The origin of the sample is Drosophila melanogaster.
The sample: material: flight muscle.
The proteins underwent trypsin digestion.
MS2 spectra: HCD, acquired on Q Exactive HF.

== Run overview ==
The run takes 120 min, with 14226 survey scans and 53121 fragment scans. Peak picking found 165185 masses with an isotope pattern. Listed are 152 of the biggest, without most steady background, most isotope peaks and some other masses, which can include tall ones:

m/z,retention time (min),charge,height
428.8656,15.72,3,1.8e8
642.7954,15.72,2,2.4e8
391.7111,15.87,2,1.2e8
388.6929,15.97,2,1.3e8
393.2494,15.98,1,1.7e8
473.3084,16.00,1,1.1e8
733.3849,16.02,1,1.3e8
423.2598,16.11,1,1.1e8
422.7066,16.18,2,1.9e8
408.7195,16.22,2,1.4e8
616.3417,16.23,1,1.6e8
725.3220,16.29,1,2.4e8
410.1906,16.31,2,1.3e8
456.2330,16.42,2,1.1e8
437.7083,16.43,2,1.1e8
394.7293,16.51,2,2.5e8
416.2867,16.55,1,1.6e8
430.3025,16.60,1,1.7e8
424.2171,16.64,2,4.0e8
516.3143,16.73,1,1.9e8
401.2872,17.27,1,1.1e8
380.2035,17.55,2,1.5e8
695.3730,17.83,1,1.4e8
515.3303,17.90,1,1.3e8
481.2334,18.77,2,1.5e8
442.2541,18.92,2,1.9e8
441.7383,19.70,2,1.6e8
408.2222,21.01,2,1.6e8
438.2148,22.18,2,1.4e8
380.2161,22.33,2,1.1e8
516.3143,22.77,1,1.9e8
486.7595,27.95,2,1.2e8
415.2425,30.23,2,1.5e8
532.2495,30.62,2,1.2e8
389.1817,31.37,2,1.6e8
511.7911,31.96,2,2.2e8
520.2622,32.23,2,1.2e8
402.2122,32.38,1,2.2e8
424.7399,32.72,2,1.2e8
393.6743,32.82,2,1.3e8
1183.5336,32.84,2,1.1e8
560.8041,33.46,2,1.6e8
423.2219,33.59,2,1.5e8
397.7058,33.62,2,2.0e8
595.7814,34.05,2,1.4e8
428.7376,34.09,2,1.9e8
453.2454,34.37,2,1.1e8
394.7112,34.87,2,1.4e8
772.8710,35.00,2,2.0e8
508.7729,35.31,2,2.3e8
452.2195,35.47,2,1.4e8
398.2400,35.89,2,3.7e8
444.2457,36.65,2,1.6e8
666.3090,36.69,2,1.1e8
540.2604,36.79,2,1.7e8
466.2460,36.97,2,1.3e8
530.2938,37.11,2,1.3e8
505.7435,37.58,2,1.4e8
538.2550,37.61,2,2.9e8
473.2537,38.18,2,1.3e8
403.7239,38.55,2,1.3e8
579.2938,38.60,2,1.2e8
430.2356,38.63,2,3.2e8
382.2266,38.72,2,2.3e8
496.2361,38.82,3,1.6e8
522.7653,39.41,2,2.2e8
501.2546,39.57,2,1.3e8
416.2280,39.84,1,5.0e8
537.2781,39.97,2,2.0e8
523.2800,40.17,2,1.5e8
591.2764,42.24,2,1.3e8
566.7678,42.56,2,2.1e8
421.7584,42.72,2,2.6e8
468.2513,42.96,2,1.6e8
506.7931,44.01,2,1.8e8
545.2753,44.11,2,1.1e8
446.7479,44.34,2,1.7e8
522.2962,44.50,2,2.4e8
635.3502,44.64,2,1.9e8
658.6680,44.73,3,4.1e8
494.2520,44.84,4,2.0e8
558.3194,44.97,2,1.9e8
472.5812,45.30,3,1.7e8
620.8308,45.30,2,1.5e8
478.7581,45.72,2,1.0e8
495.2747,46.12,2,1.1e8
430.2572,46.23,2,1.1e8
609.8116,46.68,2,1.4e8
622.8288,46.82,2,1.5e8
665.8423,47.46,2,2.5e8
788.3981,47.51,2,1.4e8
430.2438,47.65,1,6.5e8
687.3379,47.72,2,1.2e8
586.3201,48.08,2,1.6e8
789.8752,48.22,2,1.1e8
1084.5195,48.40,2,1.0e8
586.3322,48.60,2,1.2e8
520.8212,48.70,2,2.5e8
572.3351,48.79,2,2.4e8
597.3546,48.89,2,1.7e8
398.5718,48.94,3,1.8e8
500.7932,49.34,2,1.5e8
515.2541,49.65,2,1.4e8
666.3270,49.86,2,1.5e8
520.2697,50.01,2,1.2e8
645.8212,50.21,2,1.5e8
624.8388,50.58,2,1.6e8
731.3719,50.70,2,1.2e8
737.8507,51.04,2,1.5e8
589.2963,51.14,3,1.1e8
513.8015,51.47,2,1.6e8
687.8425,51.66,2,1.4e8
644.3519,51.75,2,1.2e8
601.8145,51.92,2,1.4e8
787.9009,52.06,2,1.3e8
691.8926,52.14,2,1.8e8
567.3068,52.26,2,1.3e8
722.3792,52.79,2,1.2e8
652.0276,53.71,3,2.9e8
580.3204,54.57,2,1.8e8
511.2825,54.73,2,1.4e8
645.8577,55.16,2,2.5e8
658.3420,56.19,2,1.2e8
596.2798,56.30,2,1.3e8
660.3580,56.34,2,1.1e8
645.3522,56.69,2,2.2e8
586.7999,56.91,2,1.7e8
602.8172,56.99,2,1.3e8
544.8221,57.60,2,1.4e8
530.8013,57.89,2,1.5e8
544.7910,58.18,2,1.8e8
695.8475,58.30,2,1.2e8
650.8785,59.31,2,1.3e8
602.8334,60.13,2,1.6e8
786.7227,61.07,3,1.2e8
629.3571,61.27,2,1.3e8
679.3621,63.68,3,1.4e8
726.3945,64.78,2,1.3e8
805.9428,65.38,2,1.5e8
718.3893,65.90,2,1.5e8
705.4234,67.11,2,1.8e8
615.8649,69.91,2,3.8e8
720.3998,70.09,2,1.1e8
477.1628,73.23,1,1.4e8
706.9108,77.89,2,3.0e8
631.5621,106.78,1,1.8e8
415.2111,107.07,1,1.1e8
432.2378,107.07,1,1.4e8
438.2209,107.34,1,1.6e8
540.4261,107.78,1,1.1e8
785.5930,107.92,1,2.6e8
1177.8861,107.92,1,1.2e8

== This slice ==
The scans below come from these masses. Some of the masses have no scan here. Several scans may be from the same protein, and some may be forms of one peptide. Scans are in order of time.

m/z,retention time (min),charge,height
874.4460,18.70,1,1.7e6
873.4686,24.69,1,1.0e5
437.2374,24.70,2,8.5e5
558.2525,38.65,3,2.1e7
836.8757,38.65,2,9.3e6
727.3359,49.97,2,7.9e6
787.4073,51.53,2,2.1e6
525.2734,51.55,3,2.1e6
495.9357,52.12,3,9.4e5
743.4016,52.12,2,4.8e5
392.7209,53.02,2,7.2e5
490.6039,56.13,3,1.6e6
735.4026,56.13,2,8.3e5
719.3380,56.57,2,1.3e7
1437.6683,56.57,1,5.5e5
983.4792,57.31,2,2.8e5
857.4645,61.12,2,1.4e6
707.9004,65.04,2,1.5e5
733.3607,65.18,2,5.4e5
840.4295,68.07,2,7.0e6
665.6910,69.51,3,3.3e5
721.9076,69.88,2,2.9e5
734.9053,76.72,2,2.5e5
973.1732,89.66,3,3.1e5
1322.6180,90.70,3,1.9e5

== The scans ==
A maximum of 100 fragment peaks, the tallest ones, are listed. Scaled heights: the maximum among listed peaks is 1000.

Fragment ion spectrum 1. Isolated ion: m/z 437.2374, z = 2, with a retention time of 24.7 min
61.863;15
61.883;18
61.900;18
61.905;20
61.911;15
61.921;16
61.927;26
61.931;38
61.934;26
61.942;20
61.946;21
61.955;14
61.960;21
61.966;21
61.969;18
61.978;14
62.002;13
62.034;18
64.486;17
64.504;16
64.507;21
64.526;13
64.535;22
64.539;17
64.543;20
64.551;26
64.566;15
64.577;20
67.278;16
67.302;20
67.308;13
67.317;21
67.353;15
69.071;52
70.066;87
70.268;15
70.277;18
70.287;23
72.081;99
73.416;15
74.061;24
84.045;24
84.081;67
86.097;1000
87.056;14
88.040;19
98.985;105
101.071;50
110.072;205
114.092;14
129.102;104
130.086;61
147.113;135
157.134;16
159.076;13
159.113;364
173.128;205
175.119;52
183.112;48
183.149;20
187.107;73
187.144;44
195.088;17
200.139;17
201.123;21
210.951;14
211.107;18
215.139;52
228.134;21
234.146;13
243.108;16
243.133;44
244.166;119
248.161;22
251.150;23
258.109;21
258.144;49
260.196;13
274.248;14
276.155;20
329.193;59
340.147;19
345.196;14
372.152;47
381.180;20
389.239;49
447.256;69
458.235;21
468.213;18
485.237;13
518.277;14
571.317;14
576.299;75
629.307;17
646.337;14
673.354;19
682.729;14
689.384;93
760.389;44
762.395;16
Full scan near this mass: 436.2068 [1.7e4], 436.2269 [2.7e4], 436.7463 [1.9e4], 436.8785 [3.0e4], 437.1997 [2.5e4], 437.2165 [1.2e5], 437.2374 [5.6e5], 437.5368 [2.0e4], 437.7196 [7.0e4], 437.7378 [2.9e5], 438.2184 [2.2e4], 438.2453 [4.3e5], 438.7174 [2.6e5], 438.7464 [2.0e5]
Annotated peaks:
147.113  y1
276.155  y2
389.239  y3
518.277  y4
646.337  y5
760.389  y6
228.134  b2
485.237  b4
129.102  y1-H2O
130.086  y1-NH3
258.144  y2-H2O
629.307  y5-NH3
211.107  b2-NH3
468.213  b4-NH3
200.139  a2
372.152  int NQE
84.045  immonium E-H2O
84.081  immonium K-NH3
86.097  immonium L/I
87.056  immonium N
101.071  immonium Q
ID: INQEIEK - near certain
Source protein: Isoform A of G protein alpha q subunit (Galphaq, P23625-2) (or a close relative)

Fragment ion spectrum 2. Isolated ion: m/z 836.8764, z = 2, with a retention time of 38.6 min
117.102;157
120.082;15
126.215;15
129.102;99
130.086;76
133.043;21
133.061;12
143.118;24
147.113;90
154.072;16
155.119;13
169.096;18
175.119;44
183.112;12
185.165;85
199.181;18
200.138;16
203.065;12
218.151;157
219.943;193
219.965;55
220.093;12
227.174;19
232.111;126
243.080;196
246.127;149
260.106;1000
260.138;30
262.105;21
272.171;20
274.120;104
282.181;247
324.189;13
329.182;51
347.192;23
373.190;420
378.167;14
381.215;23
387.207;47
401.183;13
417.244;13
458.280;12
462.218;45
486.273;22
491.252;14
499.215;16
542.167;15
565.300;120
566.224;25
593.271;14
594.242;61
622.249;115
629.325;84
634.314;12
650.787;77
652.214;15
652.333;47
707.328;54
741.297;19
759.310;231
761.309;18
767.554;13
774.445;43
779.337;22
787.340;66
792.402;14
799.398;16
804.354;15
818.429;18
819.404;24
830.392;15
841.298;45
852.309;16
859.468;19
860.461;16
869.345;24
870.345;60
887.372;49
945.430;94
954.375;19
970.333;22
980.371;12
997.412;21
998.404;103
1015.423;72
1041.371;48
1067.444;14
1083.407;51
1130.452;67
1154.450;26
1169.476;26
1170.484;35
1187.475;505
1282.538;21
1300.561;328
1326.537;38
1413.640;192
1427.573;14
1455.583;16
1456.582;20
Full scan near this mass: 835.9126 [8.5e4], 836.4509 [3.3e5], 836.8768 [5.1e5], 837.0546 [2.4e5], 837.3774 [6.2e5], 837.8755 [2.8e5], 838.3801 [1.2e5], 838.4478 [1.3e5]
Annotated peaks:
147.113  y1
218.151  y2
347.192  y3
462.218  y4
622.249  y5
759.310  y6
887.372  y7
1015.423  y8
1130.452  y9
1187.475  y10
594.242  y10++
1300.561  y11
650.787  y11++
1413.640  y12
707.328  y12++
787.340  y13++
260.106  b2
373.190  b3
486.273  b4
1326.537  b11
1455.583  b12
129.102  y1-H2O
130.086  y1-NH3
200.138  y2-H2O
329.182  y3-H2O
741.297  y6-H2O
869.345  y7-H2O
870.345  y7-NH3
997.412  y8-H2O
998.404  y8-NH3
499.215  y8-H2O++
1169.476  y10-H2O
1282.538  y11-H2O
232.111  a2
458.280  a4
199.181  int IL-CO
227.174  int IL
246.127  int C(+57.02)I-CO
274.120  int C(+57.02)I
387.207  int C(+57.02)IL
542.167  int HC(+57.02)DE
133.043  immonium C(cam)
1170.484  y10-H2O isotope
1456.582  b12 isotope
ID: VC(+57.02)ILGDQQHC(+57.02)DEAK - near certain
Source protein: Large ribosomal subunit protein uL1 (RpL10Ab, Q9VTP4)

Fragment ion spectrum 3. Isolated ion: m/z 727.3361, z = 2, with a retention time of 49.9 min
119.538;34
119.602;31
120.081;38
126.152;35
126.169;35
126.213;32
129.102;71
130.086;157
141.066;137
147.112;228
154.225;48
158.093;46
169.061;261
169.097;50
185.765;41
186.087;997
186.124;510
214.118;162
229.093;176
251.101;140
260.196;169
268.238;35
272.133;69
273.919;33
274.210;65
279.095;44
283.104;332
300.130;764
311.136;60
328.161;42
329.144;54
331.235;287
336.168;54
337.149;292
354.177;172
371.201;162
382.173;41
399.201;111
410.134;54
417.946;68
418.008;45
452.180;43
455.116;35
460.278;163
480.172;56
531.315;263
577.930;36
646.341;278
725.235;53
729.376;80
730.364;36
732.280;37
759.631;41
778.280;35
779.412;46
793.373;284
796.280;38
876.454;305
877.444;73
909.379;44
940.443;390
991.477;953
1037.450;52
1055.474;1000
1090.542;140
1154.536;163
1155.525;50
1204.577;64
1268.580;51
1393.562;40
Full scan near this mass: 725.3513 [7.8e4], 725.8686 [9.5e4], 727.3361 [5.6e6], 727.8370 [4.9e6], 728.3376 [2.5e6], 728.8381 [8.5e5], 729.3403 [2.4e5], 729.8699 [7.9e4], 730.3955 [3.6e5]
Annotated peaks:
147.112  y1
260.196  y2
331.235  y3
460.278  y4
531.315  y5
646.341  y6
793.373  y7
940.443  y8
1055.474  y9
1154.536  y10
1268.580  y11
186.087  b2
300.130  b3
399.201  b4
129.102  y1-H2O
130.086  y1-NH3
729.376  y7-CH4SO
991.477  y9-CH4SO
1037.450  y9-H2O
1090.542  y10-CH4SO
1204.577  y11-CH4SO
169.061  b2-NH3
283.104  b3-NH3
382.173  b4-NH3
158.093  a2
272.133  a3
371.201  a4
186.124  int NV-CO
214.118  int NV
229.093  int NN
328.161  int NNV
329.144  int NVD
120.081  immonium F
ID: ANNVDFM(+15.99)DAEALK - near certain
Source protein: Large ribosomal subunit protein uL1 (RpL10Ab, Q9VTP4)

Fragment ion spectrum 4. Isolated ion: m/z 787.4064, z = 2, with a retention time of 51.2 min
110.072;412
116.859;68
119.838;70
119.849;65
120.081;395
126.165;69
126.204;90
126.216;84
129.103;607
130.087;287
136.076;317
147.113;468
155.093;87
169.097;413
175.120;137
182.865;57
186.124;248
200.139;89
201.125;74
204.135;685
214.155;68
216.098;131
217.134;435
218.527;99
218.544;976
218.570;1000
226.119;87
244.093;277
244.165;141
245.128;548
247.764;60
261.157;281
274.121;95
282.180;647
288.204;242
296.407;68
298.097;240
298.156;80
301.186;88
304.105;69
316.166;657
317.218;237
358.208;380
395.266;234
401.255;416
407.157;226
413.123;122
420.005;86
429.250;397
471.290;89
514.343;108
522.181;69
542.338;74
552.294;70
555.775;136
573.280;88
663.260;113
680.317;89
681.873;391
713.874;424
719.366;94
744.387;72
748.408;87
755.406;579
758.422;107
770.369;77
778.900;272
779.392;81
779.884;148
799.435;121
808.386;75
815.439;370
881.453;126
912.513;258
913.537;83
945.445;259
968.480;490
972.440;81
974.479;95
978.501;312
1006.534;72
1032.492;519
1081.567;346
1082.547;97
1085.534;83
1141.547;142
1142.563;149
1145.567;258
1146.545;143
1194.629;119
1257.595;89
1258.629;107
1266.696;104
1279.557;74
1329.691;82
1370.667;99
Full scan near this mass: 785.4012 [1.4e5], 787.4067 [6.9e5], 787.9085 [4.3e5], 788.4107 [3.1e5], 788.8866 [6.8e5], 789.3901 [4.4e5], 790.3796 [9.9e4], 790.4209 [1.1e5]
Annotated peaks:
147.113  y1
204.135  y2
317.218  y3
680.317  y6
808.386  y7
945.445  y8
1032.492  y9
1145.567  y10
573.280  y10++
1258.629  y11
1329.691  y12
713.874  y13++
245.128  b2
316.166  b3
429.250  b4
542.338  b5
555.775  b10++
1257.595  b11
1370.667  b12
129.103  y1-H2O
130.087  y1-NH3
186.124  y2-H2O
744.387  y7-CH4SO
881.453  y8-CH4SO
968.480  y9-CH4SO
1081.567  y10-CH4SO
681.873  y13-CH4SO++
298.156  b3-H2O
748.408  b7-H2O
217.134  a2
401.255  a4
514.343  a5
755.406  precursor-CH4SO++
778.900  precursor-NH3++
282.180  int PAL
395.266  int PALL
110.072  immonium H
120.081  immonium F
ID: FPALLSHQESM(+15.99)IGK - near certain
Source protein: Large ribosomal subunit protein uL1 (RpL10Ab, Q9VTP4)

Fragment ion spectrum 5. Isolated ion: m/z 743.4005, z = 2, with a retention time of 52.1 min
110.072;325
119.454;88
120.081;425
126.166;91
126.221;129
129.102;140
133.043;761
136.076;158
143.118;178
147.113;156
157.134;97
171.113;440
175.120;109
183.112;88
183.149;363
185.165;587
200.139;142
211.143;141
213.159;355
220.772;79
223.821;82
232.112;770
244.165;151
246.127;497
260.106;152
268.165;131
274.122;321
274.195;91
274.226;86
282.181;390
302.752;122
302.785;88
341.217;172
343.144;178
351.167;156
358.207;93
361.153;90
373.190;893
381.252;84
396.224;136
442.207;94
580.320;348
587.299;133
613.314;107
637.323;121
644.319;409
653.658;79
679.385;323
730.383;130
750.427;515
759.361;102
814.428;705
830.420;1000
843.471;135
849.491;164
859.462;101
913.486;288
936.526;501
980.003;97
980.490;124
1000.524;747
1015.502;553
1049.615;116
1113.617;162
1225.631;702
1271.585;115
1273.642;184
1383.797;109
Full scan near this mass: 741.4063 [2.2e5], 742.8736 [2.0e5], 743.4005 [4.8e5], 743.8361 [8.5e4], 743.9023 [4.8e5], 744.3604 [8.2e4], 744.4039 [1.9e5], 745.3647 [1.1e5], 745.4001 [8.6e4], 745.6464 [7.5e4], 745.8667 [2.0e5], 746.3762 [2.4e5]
Annotated peaks:
147.113  y1
351.167  y3
587.299  y5
644.319  y6
814.428  y8
913.486  y9
1000.524  y10
1113.617  y11
1273.642  y12
637.323  y12++
213.159  b2
373.190  b3
129.102  y1-H2O
580.320  y6-CH4SO
679.385  y7-CH4SO
750.427  y8-CH4SO
849.491  y9-CH4SO
936.526  y10-CH4SO
1049.615  y11-CH4SO
185.165  a2
343.144  int C(+57.02)LS-H2O
361.153  int C(+57.02)LS
110.072  immonium H
133.043  immonium C(cam)
ID: VLC(+57.02)LSVAVGHVGM(+15.99)K - near certain
Source protein: Large ribosomal subunit protein uL1 (RpL10Ab, Q9VTP4)

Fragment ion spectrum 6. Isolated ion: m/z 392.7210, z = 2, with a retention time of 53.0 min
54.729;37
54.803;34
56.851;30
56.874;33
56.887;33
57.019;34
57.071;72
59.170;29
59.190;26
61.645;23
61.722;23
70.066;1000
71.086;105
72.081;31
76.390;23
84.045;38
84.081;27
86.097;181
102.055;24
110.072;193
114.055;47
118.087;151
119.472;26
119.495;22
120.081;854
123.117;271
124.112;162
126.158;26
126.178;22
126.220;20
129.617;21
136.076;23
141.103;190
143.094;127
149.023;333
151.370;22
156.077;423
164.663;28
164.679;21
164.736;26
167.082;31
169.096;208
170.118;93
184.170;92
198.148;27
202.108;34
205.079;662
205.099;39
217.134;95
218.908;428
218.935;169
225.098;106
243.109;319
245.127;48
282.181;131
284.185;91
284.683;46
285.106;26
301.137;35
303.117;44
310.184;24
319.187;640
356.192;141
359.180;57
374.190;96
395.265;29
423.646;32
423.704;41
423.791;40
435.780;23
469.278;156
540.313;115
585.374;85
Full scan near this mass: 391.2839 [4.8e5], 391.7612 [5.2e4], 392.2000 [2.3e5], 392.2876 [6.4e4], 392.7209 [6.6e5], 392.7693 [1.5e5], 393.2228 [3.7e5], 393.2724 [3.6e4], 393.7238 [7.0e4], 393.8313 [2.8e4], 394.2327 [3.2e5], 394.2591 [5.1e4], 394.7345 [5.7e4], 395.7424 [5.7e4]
Against scan 4, this peptide measures about 789.37 Da lighter. The peaks in common include scan 4's b2. Shifted by that mass, divided by the ion's charge: that scan's y8 to 156.077 (y1 here), y10 to 356.192 (y3 here), y12 to 540.313 (y5 here), y13++ to 319.187 (y6++ here).
Annotated peaks:
156.077  y1
243.109  y2
356.192  y3
469.278  y4
540.313  y5
319.187  y6++
245.127  b2
225.098  y2-H2O
310.184  y6-H2O++
217.134  a2
141.103  int PA-CO
169.096  int PA
282.181  int PAL
395.265  int PALL
70.066  immonium P
86.097  immonium L/I
110.072  immonium H
120.081  immonium F
ID: FPALLSH - near certain
Source protein: Large ribosomal subunit protein uL1 (RpL10Ab, Q9VTP4)

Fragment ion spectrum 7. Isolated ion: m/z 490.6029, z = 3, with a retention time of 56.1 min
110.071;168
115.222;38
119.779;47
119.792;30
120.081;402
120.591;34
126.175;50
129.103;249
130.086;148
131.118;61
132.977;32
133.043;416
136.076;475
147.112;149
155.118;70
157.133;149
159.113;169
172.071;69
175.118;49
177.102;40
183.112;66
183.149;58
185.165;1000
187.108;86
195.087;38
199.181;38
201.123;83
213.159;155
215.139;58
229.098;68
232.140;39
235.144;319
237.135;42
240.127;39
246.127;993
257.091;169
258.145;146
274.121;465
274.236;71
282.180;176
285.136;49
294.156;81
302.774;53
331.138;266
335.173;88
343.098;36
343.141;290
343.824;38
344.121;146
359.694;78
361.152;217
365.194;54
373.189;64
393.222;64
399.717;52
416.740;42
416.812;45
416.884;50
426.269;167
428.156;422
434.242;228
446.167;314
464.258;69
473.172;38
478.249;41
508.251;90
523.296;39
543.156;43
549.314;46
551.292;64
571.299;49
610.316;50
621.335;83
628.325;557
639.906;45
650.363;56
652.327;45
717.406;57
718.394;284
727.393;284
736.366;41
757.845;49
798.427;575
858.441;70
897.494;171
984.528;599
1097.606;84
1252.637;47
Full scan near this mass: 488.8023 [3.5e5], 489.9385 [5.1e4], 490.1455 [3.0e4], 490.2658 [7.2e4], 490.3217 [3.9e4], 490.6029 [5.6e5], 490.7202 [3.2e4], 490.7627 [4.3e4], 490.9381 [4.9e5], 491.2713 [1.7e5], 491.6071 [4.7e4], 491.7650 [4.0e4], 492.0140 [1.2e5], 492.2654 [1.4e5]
Compared with scan 5, this peptide measures about 16.00 Da lighter. The peaks in common include that scan's b2, b3 and y1. Moved by the same mass: scan 5's y3 to 335.173, y5 to 571.299, y6 to 628.325, y8 to 798.427, y9 to 897.494.
Annotated peaks:
147.112  y1
335.173  y3
434.242  y4
571.299  y5
628.325  y6
727.393  y7
798.427  y8
399.717  y8++
897.494  y9
984.528  y10
1097.606  y11
549.314  y11++
213.159  b2
373.189  b3
129.103  y1-H2O
130.086  y1-NH3
185.165  a2
258.145  int SVA
294.156  int VGH
343.141  int C(+57.02)LS-H2O
361.152  int C(+57.02)LS
365.194  int AVGH
393.222  int VGHV
110.071  immonium H
133.043  immonium C(cam)
ID: VLC(+57.02)LSVAVGHVGMK - near certain
Source protein: Large ribosomal subunit protein uL1 (RpL10Ab, Q9VTP4)

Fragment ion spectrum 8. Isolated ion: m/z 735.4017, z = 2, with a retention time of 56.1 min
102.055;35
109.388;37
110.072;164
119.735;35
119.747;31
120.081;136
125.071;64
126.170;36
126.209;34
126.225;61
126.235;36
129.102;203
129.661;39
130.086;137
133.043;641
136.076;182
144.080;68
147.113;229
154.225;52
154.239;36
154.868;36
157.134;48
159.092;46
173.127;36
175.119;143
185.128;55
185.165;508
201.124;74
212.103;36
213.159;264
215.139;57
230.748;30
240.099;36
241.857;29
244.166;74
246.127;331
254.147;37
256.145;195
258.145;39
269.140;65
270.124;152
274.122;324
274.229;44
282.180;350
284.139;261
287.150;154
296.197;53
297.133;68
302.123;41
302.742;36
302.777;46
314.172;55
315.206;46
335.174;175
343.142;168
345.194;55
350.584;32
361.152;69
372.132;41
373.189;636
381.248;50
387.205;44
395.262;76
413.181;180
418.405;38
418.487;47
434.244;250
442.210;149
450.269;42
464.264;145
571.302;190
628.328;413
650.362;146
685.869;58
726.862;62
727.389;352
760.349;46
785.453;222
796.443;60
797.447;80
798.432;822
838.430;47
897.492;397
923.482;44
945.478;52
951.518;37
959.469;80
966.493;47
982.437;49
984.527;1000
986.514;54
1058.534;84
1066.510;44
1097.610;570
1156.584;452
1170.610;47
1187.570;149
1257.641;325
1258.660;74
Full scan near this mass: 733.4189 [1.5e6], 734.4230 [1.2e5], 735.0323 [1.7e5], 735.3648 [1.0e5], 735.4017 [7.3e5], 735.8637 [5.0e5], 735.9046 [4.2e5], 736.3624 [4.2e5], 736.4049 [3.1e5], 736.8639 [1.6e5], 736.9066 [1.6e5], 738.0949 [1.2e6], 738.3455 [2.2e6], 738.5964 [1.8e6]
The same neutral mass as scan 7, in a different charge state and at about the same time. Shared peaks include that scan's y4, y5, y6, y7, y8, y9, y10 and y11.
Annotated peaks:
147.113  y1
335.174  y3
434.244  y4
571.302  y5
628.328  y6
727.389  y7
798.432  y8
897.492  y9
984.527  y10
1097.610  y11
1257.641  y12
685.869  y13++
213.159  b2
373.189  b3
129.102  y1-H2O
130.086  y1-NH3
185.165  a2
345.194  a3
173.127  int LS-CO
201.124  int LS
246.127  int LC(+57.02)-CO
258.145  int SVA
274.122  int LC(+57.02)
343.142  int C(+57.02)LS-H2O
361.152  int C(+57.02)LS
387.205  int LC(+57.02)L
110.072  immonium H
133.043  immonium C(cam)
ID: VLC(+57.02)LSVAVGHVGMK - near certain
Source protein: Large ribosomal subunit protein uL1 (RpL10Ab, Q9VTP4)

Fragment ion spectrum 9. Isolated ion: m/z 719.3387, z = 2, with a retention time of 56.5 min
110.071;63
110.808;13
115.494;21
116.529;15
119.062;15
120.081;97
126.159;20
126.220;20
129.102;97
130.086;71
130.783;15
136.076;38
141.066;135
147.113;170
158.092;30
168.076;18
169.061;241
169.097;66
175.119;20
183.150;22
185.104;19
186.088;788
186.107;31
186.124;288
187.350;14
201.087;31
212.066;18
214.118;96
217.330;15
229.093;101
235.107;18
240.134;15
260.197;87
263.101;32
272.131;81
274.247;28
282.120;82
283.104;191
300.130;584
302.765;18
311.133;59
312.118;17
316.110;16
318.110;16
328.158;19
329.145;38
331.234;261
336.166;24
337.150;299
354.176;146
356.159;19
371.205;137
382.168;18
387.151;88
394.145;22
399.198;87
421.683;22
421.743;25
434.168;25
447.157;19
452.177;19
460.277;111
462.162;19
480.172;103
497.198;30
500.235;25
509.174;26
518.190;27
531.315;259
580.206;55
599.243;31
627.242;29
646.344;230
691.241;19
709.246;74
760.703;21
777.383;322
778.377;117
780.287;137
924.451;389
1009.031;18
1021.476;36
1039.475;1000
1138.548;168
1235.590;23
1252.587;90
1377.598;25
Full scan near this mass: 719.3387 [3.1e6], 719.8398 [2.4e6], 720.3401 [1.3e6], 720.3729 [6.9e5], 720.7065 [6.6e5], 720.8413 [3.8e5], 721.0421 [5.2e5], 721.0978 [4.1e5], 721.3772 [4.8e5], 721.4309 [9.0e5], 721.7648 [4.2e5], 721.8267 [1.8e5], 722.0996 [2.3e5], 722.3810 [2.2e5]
Against scan 3, the neutral mass is about 15.99 Da lighter. Recurring here: scan 3's b3, b4, y1, y2, y3, y4, y5 and y6. Shifted by that mass: that scan's y7 to 777.383, y8 to 924.451, y9 to 1039.475, y10 to 1138.548, y11 to 1252.587.
Annotated peaks:
147.113  y1
260.197  y2
331.234  y3
460.277  y4
531.315  y5
646.344  y6
777.383  y7
924.451  y8
1039.475  y9
1138.548  y10
1252.587  y11
186.088  b2
300.130  b3
399.198  b4
129.102  y1-H2O
130.086  y1-NH3
1021.476  y9-H2O
168.076  b2-H2O
169.061  b2-NH3
282.120  b3-H2O
283.104  b3-NH3
382.168  b4-NH3
497.198  b5-NH3
158.092  a2
371.205  a4
186.124  int NV-CO
201.087  int AE
214.118  int NV
229.093  int NN
235.107  int DF-CO
263.101  int DF
318.110  int MDA
329.145  int NVD
387.151  int DAEA
394.145  int DFM
447.157  int MDAE
509.174  int DFMD
120.081  immonium F
ID: ANNVDFMDAEALK - near certain
Source protein: Large ribosomal subunit protein uL1 (RpL10Ab, Q9VTP4)

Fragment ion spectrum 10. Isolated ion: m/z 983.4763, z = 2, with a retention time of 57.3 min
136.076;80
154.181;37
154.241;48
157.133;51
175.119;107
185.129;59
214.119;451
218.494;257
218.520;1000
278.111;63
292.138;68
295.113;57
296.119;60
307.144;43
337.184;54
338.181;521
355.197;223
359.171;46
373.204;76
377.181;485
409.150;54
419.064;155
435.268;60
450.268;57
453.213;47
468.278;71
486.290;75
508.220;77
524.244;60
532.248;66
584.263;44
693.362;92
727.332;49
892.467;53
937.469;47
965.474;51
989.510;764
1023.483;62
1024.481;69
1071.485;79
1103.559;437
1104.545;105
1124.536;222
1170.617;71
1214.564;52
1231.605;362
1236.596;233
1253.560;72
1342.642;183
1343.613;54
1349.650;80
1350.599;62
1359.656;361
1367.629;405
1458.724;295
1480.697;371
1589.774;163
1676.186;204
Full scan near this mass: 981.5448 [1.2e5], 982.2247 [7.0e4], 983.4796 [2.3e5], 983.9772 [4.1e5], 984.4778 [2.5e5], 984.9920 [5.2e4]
Annotated peaks:
175.119  y1
435.268  y3
693.362  y5
892.467  y7
989.510  y8
1103.559  y9
1231.605  y10
1359.656  y11
1458.724  y12
1589.774  y13
214.119  b2
377.181  b3
508.220  b4
1214.564  y10-NH3
1342.642  y11-NH3
359.171  b3-H2O
278.111  int NY
295.113  int YM
409.150  int NYM
136.076  immonium Y
ID: VNYMVQQNPAQEEFIR - near certain
Source protein: Klaroid protein (koi, A0A0B4KEE4)
Further peaks fit a co-eluting peptide: LASTIINETSNANIADYR/2 at m/z 983.50, with b2 185.129, y2 338.181, b5 486.290, y4 524.244, y9 1023.483, y10 1124.536, y13 1480.697

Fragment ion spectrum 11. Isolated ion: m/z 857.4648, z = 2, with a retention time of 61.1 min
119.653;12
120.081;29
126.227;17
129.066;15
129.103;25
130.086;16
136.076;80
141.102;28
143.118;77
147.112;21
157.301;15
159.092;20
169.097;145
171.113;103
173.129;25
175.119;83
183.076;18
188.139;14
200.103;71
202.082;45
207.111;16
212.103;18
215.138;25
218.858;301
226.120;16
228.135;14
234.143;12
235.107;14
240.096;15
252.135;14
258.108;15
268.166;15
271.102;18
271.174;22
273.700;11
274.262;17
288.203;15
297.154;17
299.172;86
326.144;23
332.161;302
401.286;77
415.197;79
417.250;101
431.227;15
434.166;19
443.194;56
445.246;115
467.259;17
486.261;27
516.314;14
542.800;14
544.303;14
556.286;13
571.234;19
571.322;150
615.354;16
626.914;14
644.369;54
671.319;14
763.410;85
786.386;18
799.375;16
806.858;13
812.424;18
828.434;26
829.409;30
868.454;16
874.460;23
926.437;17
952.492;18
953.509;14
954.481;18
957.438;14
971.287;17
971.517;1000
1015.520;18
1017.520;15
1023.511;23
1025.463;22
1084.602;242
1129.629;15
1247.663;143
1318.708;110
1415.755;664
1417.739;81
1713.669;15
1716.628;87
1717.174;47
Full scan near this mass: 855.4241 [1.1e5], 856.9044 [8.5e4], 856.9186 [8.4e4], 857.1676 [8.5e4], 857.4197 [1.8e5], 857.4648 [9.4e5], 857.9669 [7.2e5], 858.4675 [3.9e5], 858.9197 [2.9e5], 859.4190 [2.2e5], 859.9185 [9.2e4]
Annotated peaks:
175.119  y1
288.203  y2
401.286  y3
516.314  y4
644.369  y5
874.460  y7
971.517  y8
486.261  y8++
1084.602  y9
542.800  y9++
1247.663  y10
1318.708  y11
1415.755  y12
171.113  b2
299.172  b3
467.259  b5
953.509  y8-H2O
954.481  y8-NH3
763.410  y13-H2O++
143.118  a2
271.174  a3
141.102  int PA-CO
169.097  int PA
200.103  int AQ
207.111  int AY-CO
226.120  int QP
235.107  int AY
240.096  int EQ-H2O
258.108  int EQ
297.154  int AQP
332.161  int PAY
445.246  int PAYL
571.234  int PTEQD
136.076  immonium Y
ID: VAQPAYLPTEQDILR - near certain
Source protein: Isoform A of G protein alpha q subunit (Galphaq, P23625-2)

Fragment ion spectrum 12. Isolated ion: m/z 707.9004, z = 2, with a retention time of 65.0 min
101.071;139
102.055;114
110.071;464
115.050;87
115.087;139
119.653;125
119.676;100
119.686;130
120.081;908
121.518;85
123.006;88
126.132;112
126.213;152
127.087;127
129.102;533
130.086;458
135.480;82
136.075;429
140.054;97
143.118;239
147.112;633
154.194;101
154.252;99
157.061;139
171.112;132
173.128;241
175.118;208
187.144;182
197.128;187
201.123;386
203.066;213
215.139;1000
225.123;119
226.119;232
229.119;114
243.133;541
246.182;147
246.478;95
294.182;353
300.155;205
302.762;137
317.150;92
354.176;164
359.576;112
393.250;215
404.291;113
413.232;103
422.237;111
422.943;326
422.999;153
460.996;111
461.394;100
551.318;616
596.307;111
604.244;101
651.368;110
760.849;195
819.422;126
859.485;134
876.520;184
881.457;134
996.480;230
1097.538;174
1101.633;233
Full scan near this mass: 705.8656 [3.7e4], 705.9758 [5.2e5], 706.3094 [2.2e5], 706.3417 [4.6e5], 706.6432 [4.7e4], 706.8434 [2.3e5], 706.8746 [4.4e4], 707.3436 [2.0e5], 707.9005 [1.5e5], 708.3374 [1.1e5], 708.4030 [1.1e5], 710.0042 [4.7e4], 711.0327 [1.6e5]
Annotated peaks:
147.112  y1
246.182  y2
393.250  y3
876.520  y7
1101.633  y9
551.318  y9++
243.133  b2
129.102  y1-H2O
130.086  y1-NH3
225.123  b2-H2O
102.055  a1
215.139  a2
354.176  int PQQ
596.307  int PQQIE
101.071  immonium Q
120.081  immonium F
ID: ELAPQQIELFVK - very likely
Source protein: Klaroid protein (koi, A0A0B4KEE4)

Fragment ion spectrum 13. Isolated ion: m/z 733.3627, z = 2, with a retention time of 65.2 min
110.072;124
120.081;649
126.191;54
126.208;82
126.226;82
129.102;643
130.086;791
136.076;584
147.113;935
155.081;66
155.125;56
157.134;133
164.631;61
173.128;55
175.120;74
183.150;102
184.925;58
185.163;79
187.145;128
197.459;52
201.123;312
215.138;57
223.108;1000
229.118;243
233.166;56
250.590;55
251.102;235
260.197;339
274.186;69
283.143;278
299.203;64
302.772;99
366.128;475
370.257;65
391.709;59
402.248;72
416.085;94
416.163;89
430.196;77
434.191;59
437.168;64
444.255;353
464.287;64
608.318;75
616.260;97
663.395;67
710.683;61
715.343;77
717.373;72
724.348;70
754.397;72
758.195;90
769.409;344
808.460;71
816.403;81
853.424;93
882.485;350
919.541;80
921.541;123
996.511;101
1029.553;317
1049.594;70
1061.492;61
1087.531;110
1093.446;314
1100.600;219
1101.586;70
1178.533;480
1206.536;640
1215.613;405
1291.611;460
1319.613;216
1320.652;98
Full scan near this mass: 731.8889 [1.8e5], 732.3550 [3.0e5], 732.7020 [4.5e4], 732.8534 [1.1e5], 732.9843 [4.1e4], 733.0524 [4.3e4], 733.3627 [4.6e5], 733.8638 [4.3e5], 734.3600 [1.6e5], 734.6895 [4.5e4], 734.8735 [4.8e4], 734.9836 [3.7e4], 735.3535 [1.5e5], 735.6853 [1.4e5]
Annotated peaks:
147.113  y1
260.197  y2
769.409  y7
882.485  y8
1029.553  y9
1100.600  y10
1215.613  y11
608.318  y11++
251.102  b2
366.128  b3
437.168  b4
1093.446  b10
1206.536  b11
1319.613  b12
129.102  y1-H2O
130.086  y1-NH3
223.108  a2
1178.533  a11
1291.611  a12
724.348  precursor-H2O++
173.128  int SL-CO
201.123  int SL
120.081  immonium F
136.076  immonium Y
ID: SYDAFLASESLIK, carrying a sodium ion in place of a proton (+21.982 Da) at an undetermined site - very likely
Source protein: Large ribosomal subunit protein uL1 (RpL10Ab, Q9VTP4)

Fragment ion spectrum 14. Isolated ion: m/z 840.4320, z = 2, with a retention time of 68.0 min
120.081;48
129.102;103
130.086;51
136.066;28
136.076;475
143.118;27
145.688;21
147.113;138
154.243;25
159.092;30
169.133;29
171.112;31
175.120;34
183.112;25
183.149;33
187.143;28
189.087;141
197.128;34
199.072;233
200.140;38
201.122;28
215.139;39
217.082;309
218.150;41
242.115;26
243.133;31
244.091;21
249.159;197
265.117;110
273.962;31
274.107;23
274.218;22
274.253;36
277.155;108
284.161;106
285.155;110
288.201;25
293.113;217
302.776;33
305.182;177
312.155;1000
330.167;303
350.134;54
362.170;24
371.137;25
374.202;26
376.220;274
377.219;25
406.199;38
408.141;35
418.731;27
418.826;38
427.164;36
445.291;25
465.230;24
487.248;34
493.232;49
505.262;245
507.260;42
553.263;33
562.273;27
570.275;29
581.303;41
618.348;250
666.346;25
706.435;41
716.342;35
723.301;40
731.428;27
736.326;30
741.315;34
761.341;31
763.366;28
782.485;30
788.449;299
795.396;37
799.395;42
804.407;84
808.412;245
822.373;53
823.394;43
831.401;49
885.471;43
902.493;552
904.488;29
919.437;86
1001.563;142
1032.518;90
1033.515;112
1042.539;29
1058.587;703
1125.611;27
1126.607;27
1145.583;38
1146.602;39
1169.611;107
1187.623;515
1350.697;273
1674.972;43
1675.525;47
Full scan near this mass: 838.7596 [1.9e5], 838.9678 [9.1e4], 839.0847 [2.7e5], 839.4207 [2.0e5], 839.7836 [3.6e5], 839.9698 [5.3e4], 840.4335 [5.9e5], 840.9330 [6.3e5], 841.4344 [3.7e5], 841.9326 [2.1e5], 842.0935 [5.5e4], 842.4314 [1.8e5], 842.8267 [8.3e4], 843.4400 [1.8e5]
Annotated peaks:
147.113  y1
218.150  y2
305.182  y3
376.220  y4
505.262  y5
618.348  y6
731.428  y7
788.449  y8
902.493  y9
1001.563  y10
1058.587  y11
1187.623  y12
1350.697  y13
217.082  b2
330.167  b3
493.232  b4
129.102  y1-H2O
130.086  y1-NH3
200.140  y2-H2O
201.122  y2-NH3
487.248  y5-H2O
885.471  y9-NH3
1169.611  y12-H2O
199.072  b2-H2O
312.155  b3-H2O
189.087  a2
143.118  int GL-CO
171.112  int GL
187.143  int TL-CO
197.128  int TL-H2O
215.139  int TL
243.133  int LE
249.159  int LY-CO
265.117  int YE-CO
277.155  int LY
285.155  int NGL
293.113  int YE
350.134  int YEG
406.199  int LYE
136.076  immonium Y
ID: DTLYEGVNGLLEASAK - near certain
Source protein: Large ribosomal subunit protein uL1 (RpL10Ab, Q9VTP4)

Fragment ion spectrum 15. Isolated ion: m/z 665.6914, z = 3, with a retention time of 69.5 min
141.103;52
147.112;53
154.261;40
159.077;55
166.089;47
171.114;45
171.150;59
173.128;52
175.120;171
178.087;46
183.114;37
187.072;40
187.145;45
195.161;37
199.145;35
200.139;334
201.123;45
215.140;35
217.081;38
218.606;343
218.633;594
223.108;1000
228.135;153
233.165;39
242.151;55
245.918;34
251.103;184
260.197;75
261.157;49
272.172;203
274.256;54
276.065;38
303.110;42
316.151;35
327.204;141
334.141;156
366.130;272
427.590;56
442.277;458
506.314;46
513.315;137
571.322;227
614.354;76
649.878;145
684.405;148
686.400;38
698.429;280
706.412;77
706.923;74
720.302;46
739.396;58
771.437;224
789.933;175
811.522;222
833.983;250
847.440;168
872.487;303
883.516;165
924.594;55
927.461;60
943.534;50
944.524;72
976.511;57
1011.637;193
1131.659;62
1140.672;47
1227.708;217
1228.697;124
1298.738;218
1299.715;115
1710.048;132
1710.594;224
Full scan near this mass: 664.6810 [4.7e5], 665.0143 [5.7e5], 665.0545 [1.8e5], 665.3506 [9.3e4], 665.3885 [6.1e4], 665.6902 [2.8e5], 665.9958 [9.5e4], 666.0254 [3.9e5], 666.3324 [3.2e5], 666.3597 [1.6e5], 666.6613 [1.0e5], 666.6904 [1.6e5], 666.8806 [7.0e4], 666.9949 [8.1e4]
Compared with scan 13, the neutral mass is about 529.34 Da heavier. The peaks in common include that scan's b2 and b3. Moved by the same mass: that scan's y7 to 1298.738 (y11 here).
Annotated peaks:
175.120  y1
272.172  y2
513.315  y4
698.429  y5
811.522  y6
924.594  y7
1011.637  y8
506.314  y8++
1140.672  y9
1227.708  y10
614.354  y10++
1298.738  y11
649.878  y11++
706.412  y12++
251.103  b2
366.130  b3
771.437  y13-NH3++
223.108  a2
334.141  int DAF
ID: SYDAFLASESLIK(+57.02)QIPR - likely
Source protein: Large ribosomal subunit protein uL1 (RpL10Ab, Q9VTP4), if the peptide is right

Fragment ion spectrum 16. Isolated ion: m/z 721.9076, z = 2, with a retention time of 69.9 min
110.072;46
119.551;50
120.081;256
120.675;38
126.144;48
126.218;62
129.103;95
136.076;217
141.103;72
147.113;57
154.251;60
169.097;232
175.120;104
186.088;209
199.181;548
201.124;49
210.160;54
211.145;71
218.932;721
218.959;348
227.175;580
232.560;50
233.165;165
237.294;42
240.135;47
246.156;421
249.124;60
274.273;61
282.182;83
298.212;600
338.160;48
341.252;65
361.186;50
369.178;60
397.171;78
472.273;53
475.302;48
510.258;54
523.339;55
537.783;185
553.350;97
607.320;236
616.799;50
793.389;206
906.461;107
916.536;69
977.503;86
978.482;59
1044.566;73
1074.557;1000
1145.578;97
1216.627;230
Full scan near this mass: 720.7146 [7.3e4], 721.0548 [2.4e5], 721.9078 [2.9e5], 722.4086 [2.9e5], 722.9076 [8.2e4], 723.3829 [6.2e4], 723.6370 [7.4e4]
Annotated peaks:
175.120  y1
246.156  y2
361.186  y3
607.320  y5
793.389  y7
906.461  y8
977.503  y9
1074.557  y10
537.783  y10++
1216.627  y12
227.175  b2
298.212  b3
199.181  a2
141.103  int AP-CO
169.097  int AP
240.135  int AAP
282.182  int PAL
120.081  immonium F
ID: ILAAPALADFVDAR - near certain
Source protein: Klaroid protein (koi, A0A0B4KEE4)

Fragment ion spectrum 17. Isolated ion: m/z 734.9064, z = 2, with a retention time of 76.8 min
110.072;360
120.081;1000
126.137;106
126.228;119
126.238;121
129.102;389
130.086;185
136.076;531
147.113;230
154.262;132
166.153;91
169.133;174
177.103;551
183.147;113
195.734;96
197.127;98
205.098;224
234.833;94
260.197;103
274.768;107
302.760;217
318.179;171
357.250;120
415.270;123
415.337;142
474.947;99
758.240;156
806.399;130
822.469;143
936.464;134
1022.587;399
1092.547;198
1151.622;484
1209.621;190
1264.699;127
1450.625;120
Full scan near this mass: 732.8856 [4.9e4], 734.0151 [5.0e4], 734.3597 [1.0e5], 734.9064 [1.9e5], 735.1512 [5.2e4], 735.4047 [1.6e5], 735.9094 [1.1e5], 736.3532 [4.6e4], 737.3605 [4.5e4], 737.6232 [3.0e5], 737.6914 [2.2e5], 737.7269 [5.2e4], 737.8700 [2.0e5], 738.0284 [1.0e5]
Annotated peaks:
147.113  y1
260.197  y2
822.469  y7
1022.587  y9
1151.622  y10
1264.699  y11
205.098  b2
318.179  b3
1209.621  b11
129.102  y1-H2O
130.086  y1-NH3
177.103  a2
120.081  immonium F
ID: GFLETVELQIGLK + a sodium ion in place of a proton (+21.982 Da) (site open) - very likely
Source protein: Large ribosomal subunit protein uL1 (RpL10Ab, Q9VTP4)

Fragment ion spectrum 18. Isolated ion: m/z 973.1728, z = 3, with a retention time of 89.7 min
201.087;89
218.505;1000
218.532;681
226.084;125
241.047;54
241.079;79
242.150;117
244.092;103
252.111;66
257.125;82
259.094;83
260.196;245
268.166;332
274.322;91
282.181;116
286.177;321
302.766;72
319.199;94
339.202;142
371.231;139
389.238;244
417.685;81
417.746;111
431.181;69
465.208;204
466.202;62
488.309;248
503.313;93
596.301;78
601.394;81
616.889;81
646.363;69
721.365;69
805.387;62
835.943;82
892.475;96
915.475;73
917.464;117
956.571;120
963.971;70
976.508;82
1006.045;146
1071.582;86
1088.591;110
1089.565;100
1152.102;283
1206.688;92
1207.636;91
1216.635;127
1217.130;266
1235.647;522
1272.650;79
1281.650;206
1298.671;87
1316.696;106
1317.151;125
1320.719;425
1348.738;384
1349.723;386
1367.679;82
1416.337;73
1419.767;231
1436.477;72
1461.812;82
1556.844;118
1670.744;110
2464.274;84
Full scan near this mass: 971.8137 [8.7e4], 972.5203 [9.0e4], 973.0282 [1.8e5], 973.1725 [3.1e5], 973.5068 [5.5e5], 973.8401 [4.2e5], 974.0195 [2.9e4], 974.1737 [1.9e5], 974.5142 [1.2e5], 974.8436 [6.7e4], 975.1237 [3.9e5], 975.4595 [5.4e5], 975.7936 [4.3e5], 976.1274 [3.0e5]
Annotated peaks:
260.196  y2
389.238  y3
488.309  y4
601.394  y5
956.571  y8
1206.688  y10
1320.719  y11
1419.767  y12
1556.844  y13
835.943  y14++
892.475  y15++
1006.045  y17++
1152.102  y19++
1216.635  y20++
286.177  b3
371.231  y3-H2O
1207.636  y20-H2O++
1272.650  y21-NH3++
268.166  b3-H2O
339.202  b4-H2O
1217.130  y20++ isotope
ID: ALTAEEYENILNHVNSYVQQLVELK - near certain
Source protein: Klaroid protein (koi, A0A0B4KEE4)
Further peaks fit a co-eluting peptide: ENAPAIIFIDEIDAIATK/2 at m/z 972.52, with b2 244.092, y3 319.199, b6 596.301, y11 1235.647, y12 1348.738, y13 1461.812

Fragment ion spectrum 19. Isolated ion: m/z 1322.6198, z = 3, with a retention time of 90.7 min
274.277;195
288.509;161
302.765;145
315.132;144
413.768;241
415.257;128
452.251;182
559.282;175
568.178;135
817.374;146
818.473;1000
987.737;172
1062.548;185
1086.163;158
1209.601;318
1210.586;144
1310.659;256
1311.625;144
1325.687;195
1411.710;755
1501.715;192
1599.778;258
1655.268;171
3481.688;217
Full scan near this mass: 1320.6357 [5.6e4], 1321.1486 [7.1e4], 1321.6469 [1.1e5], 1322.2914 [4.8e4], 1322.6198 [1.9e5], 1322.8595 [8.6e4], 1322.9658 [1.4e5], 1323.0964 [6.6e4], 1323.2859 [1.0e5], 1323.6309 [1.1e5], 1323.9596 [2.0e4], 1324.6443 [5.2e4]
Annotated peaks:
818.473  y7
1062.548  y9
1209.601  y10
1310.659  y11
1411.710  y12
1599.778  b15
ID: ISYGQGEHSELADLVM(+15.99)SIDYETVTTFEDPYLNAIK selected as M+1 - toss-up; or ISYGQ(+0.98)GEHSELADLVM(+15.99)SIDYETVTTFEDPYLNAIK - long shot
Source protein: Isoform A of G protein alpha q subunit (Galphaq, P23625-2) (or a close relative), if the peptide is right

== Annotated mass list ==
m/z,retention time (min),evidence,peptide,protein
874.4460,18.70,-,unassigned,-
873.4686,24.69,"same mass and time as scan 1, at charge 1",INQEIEK,Galphaq (or a close relative)
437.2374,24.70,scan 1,INQEIEK,Galphaq (or a close relative)
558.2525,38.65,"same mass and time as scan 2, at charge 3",VC(+57.02)ILGDQQHC(+57.02)DEAK,RpL10Ab
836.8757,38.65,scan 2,VC(+57.02)ILGDQQHC(+57.02)DEAK,RpL10Ab
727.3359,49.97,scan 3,ANNVDFM(+15.99)DAEALK,RpL10Ab
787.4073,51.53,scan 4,FPALLSHQESM(+15.99)IGK,RpL10Ab
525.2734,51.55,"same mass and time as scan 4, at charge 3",FPALLSHQESM(+15.99)IGK,RpL10Ab
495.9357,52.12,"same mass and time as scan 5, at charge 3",VLC(+57.02)LSVAVGHVGM(+15.99)K,RpL10Ab
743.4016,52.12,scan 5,VLC(+57.02)LSVAVGHVGM(+15.99)K,RpL10Ab
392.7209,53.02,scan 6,FPALLSH,RpL10Ab
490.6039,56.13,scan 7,VLC(+57.02)LSVAVGHVGMK,RpL10Ab
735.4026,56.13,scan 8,VLC(+57.02)LSVAVGHVGMK,RpL10Ab
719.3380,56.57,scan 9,ANNVDFMDAEALK,RpL10Ab
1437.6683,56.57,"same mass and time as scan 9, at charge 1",ANNVDFMDAEALK,RpL10Ab
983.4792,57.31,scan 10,VNYMVQQNPAQEEFIR,koi
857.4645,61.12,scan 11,VAQPAYLPTEQDILR,Galphaq
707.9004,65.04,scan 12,ELAPQQIELFVK,koi
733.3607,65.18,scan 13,SYDAFLASESLIK with a sodium ion in place of a proton (+21.982 Da); the site is not settled,RpL10Ab
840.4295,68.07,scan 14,DTLYEGVNGLLEASAK,RpL10Ab
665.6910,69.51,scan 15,SYDAFLASESLIK(+57.02)QIPR (uncertain),"RpL10Ab, if the peptide is right"
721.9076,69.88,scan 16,ILAAPALADFVDAR,koi
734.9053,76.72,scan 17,"GFLETVELQIGLK plus a sodium ion in place of a proton (+21.982 Da), site not determined",RpL10Ab
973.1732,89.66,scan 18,ALTAEEYENILNHVNSYVQQLVELK,koi
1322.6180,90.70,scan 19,ISYGQGEHSELADLVM(+15.99)SIDYETVTTFEDPYLNAIK selected as M+1 (only a guess),"Galphaq (or a close relative), if the peptide is right"

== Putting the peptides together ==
- Scans 1 and 11: 2 peptides of Isoform A of G protein alpha q subunit (Galphaq, P23625-2). These scans cover residues 15-21 and 161-175 of its 353 residues. 1 of the peptides could also come from a close relative. Scan 19 may belong here too.
- Scans 2, 3, 4, 5, 6, 7, 8, 9, 13, 14 and 17: 8 peptides of Large ribosomal subunit protein uL1 (RpL10Ab, Q9VTP4). These scans cover residues 8-23, 27-39, 65-91, 106-118, 134-147 and 162-175 of its 217 residues. Scan 15 may belong here too.
- Scans 10, 12, 16 and 18: 4 peptides of Klaroid protein (koi, A0A0B4KEE4). These scans cover residues 205-220, 432-456, 463-474 and 556-569 of its 965 residues.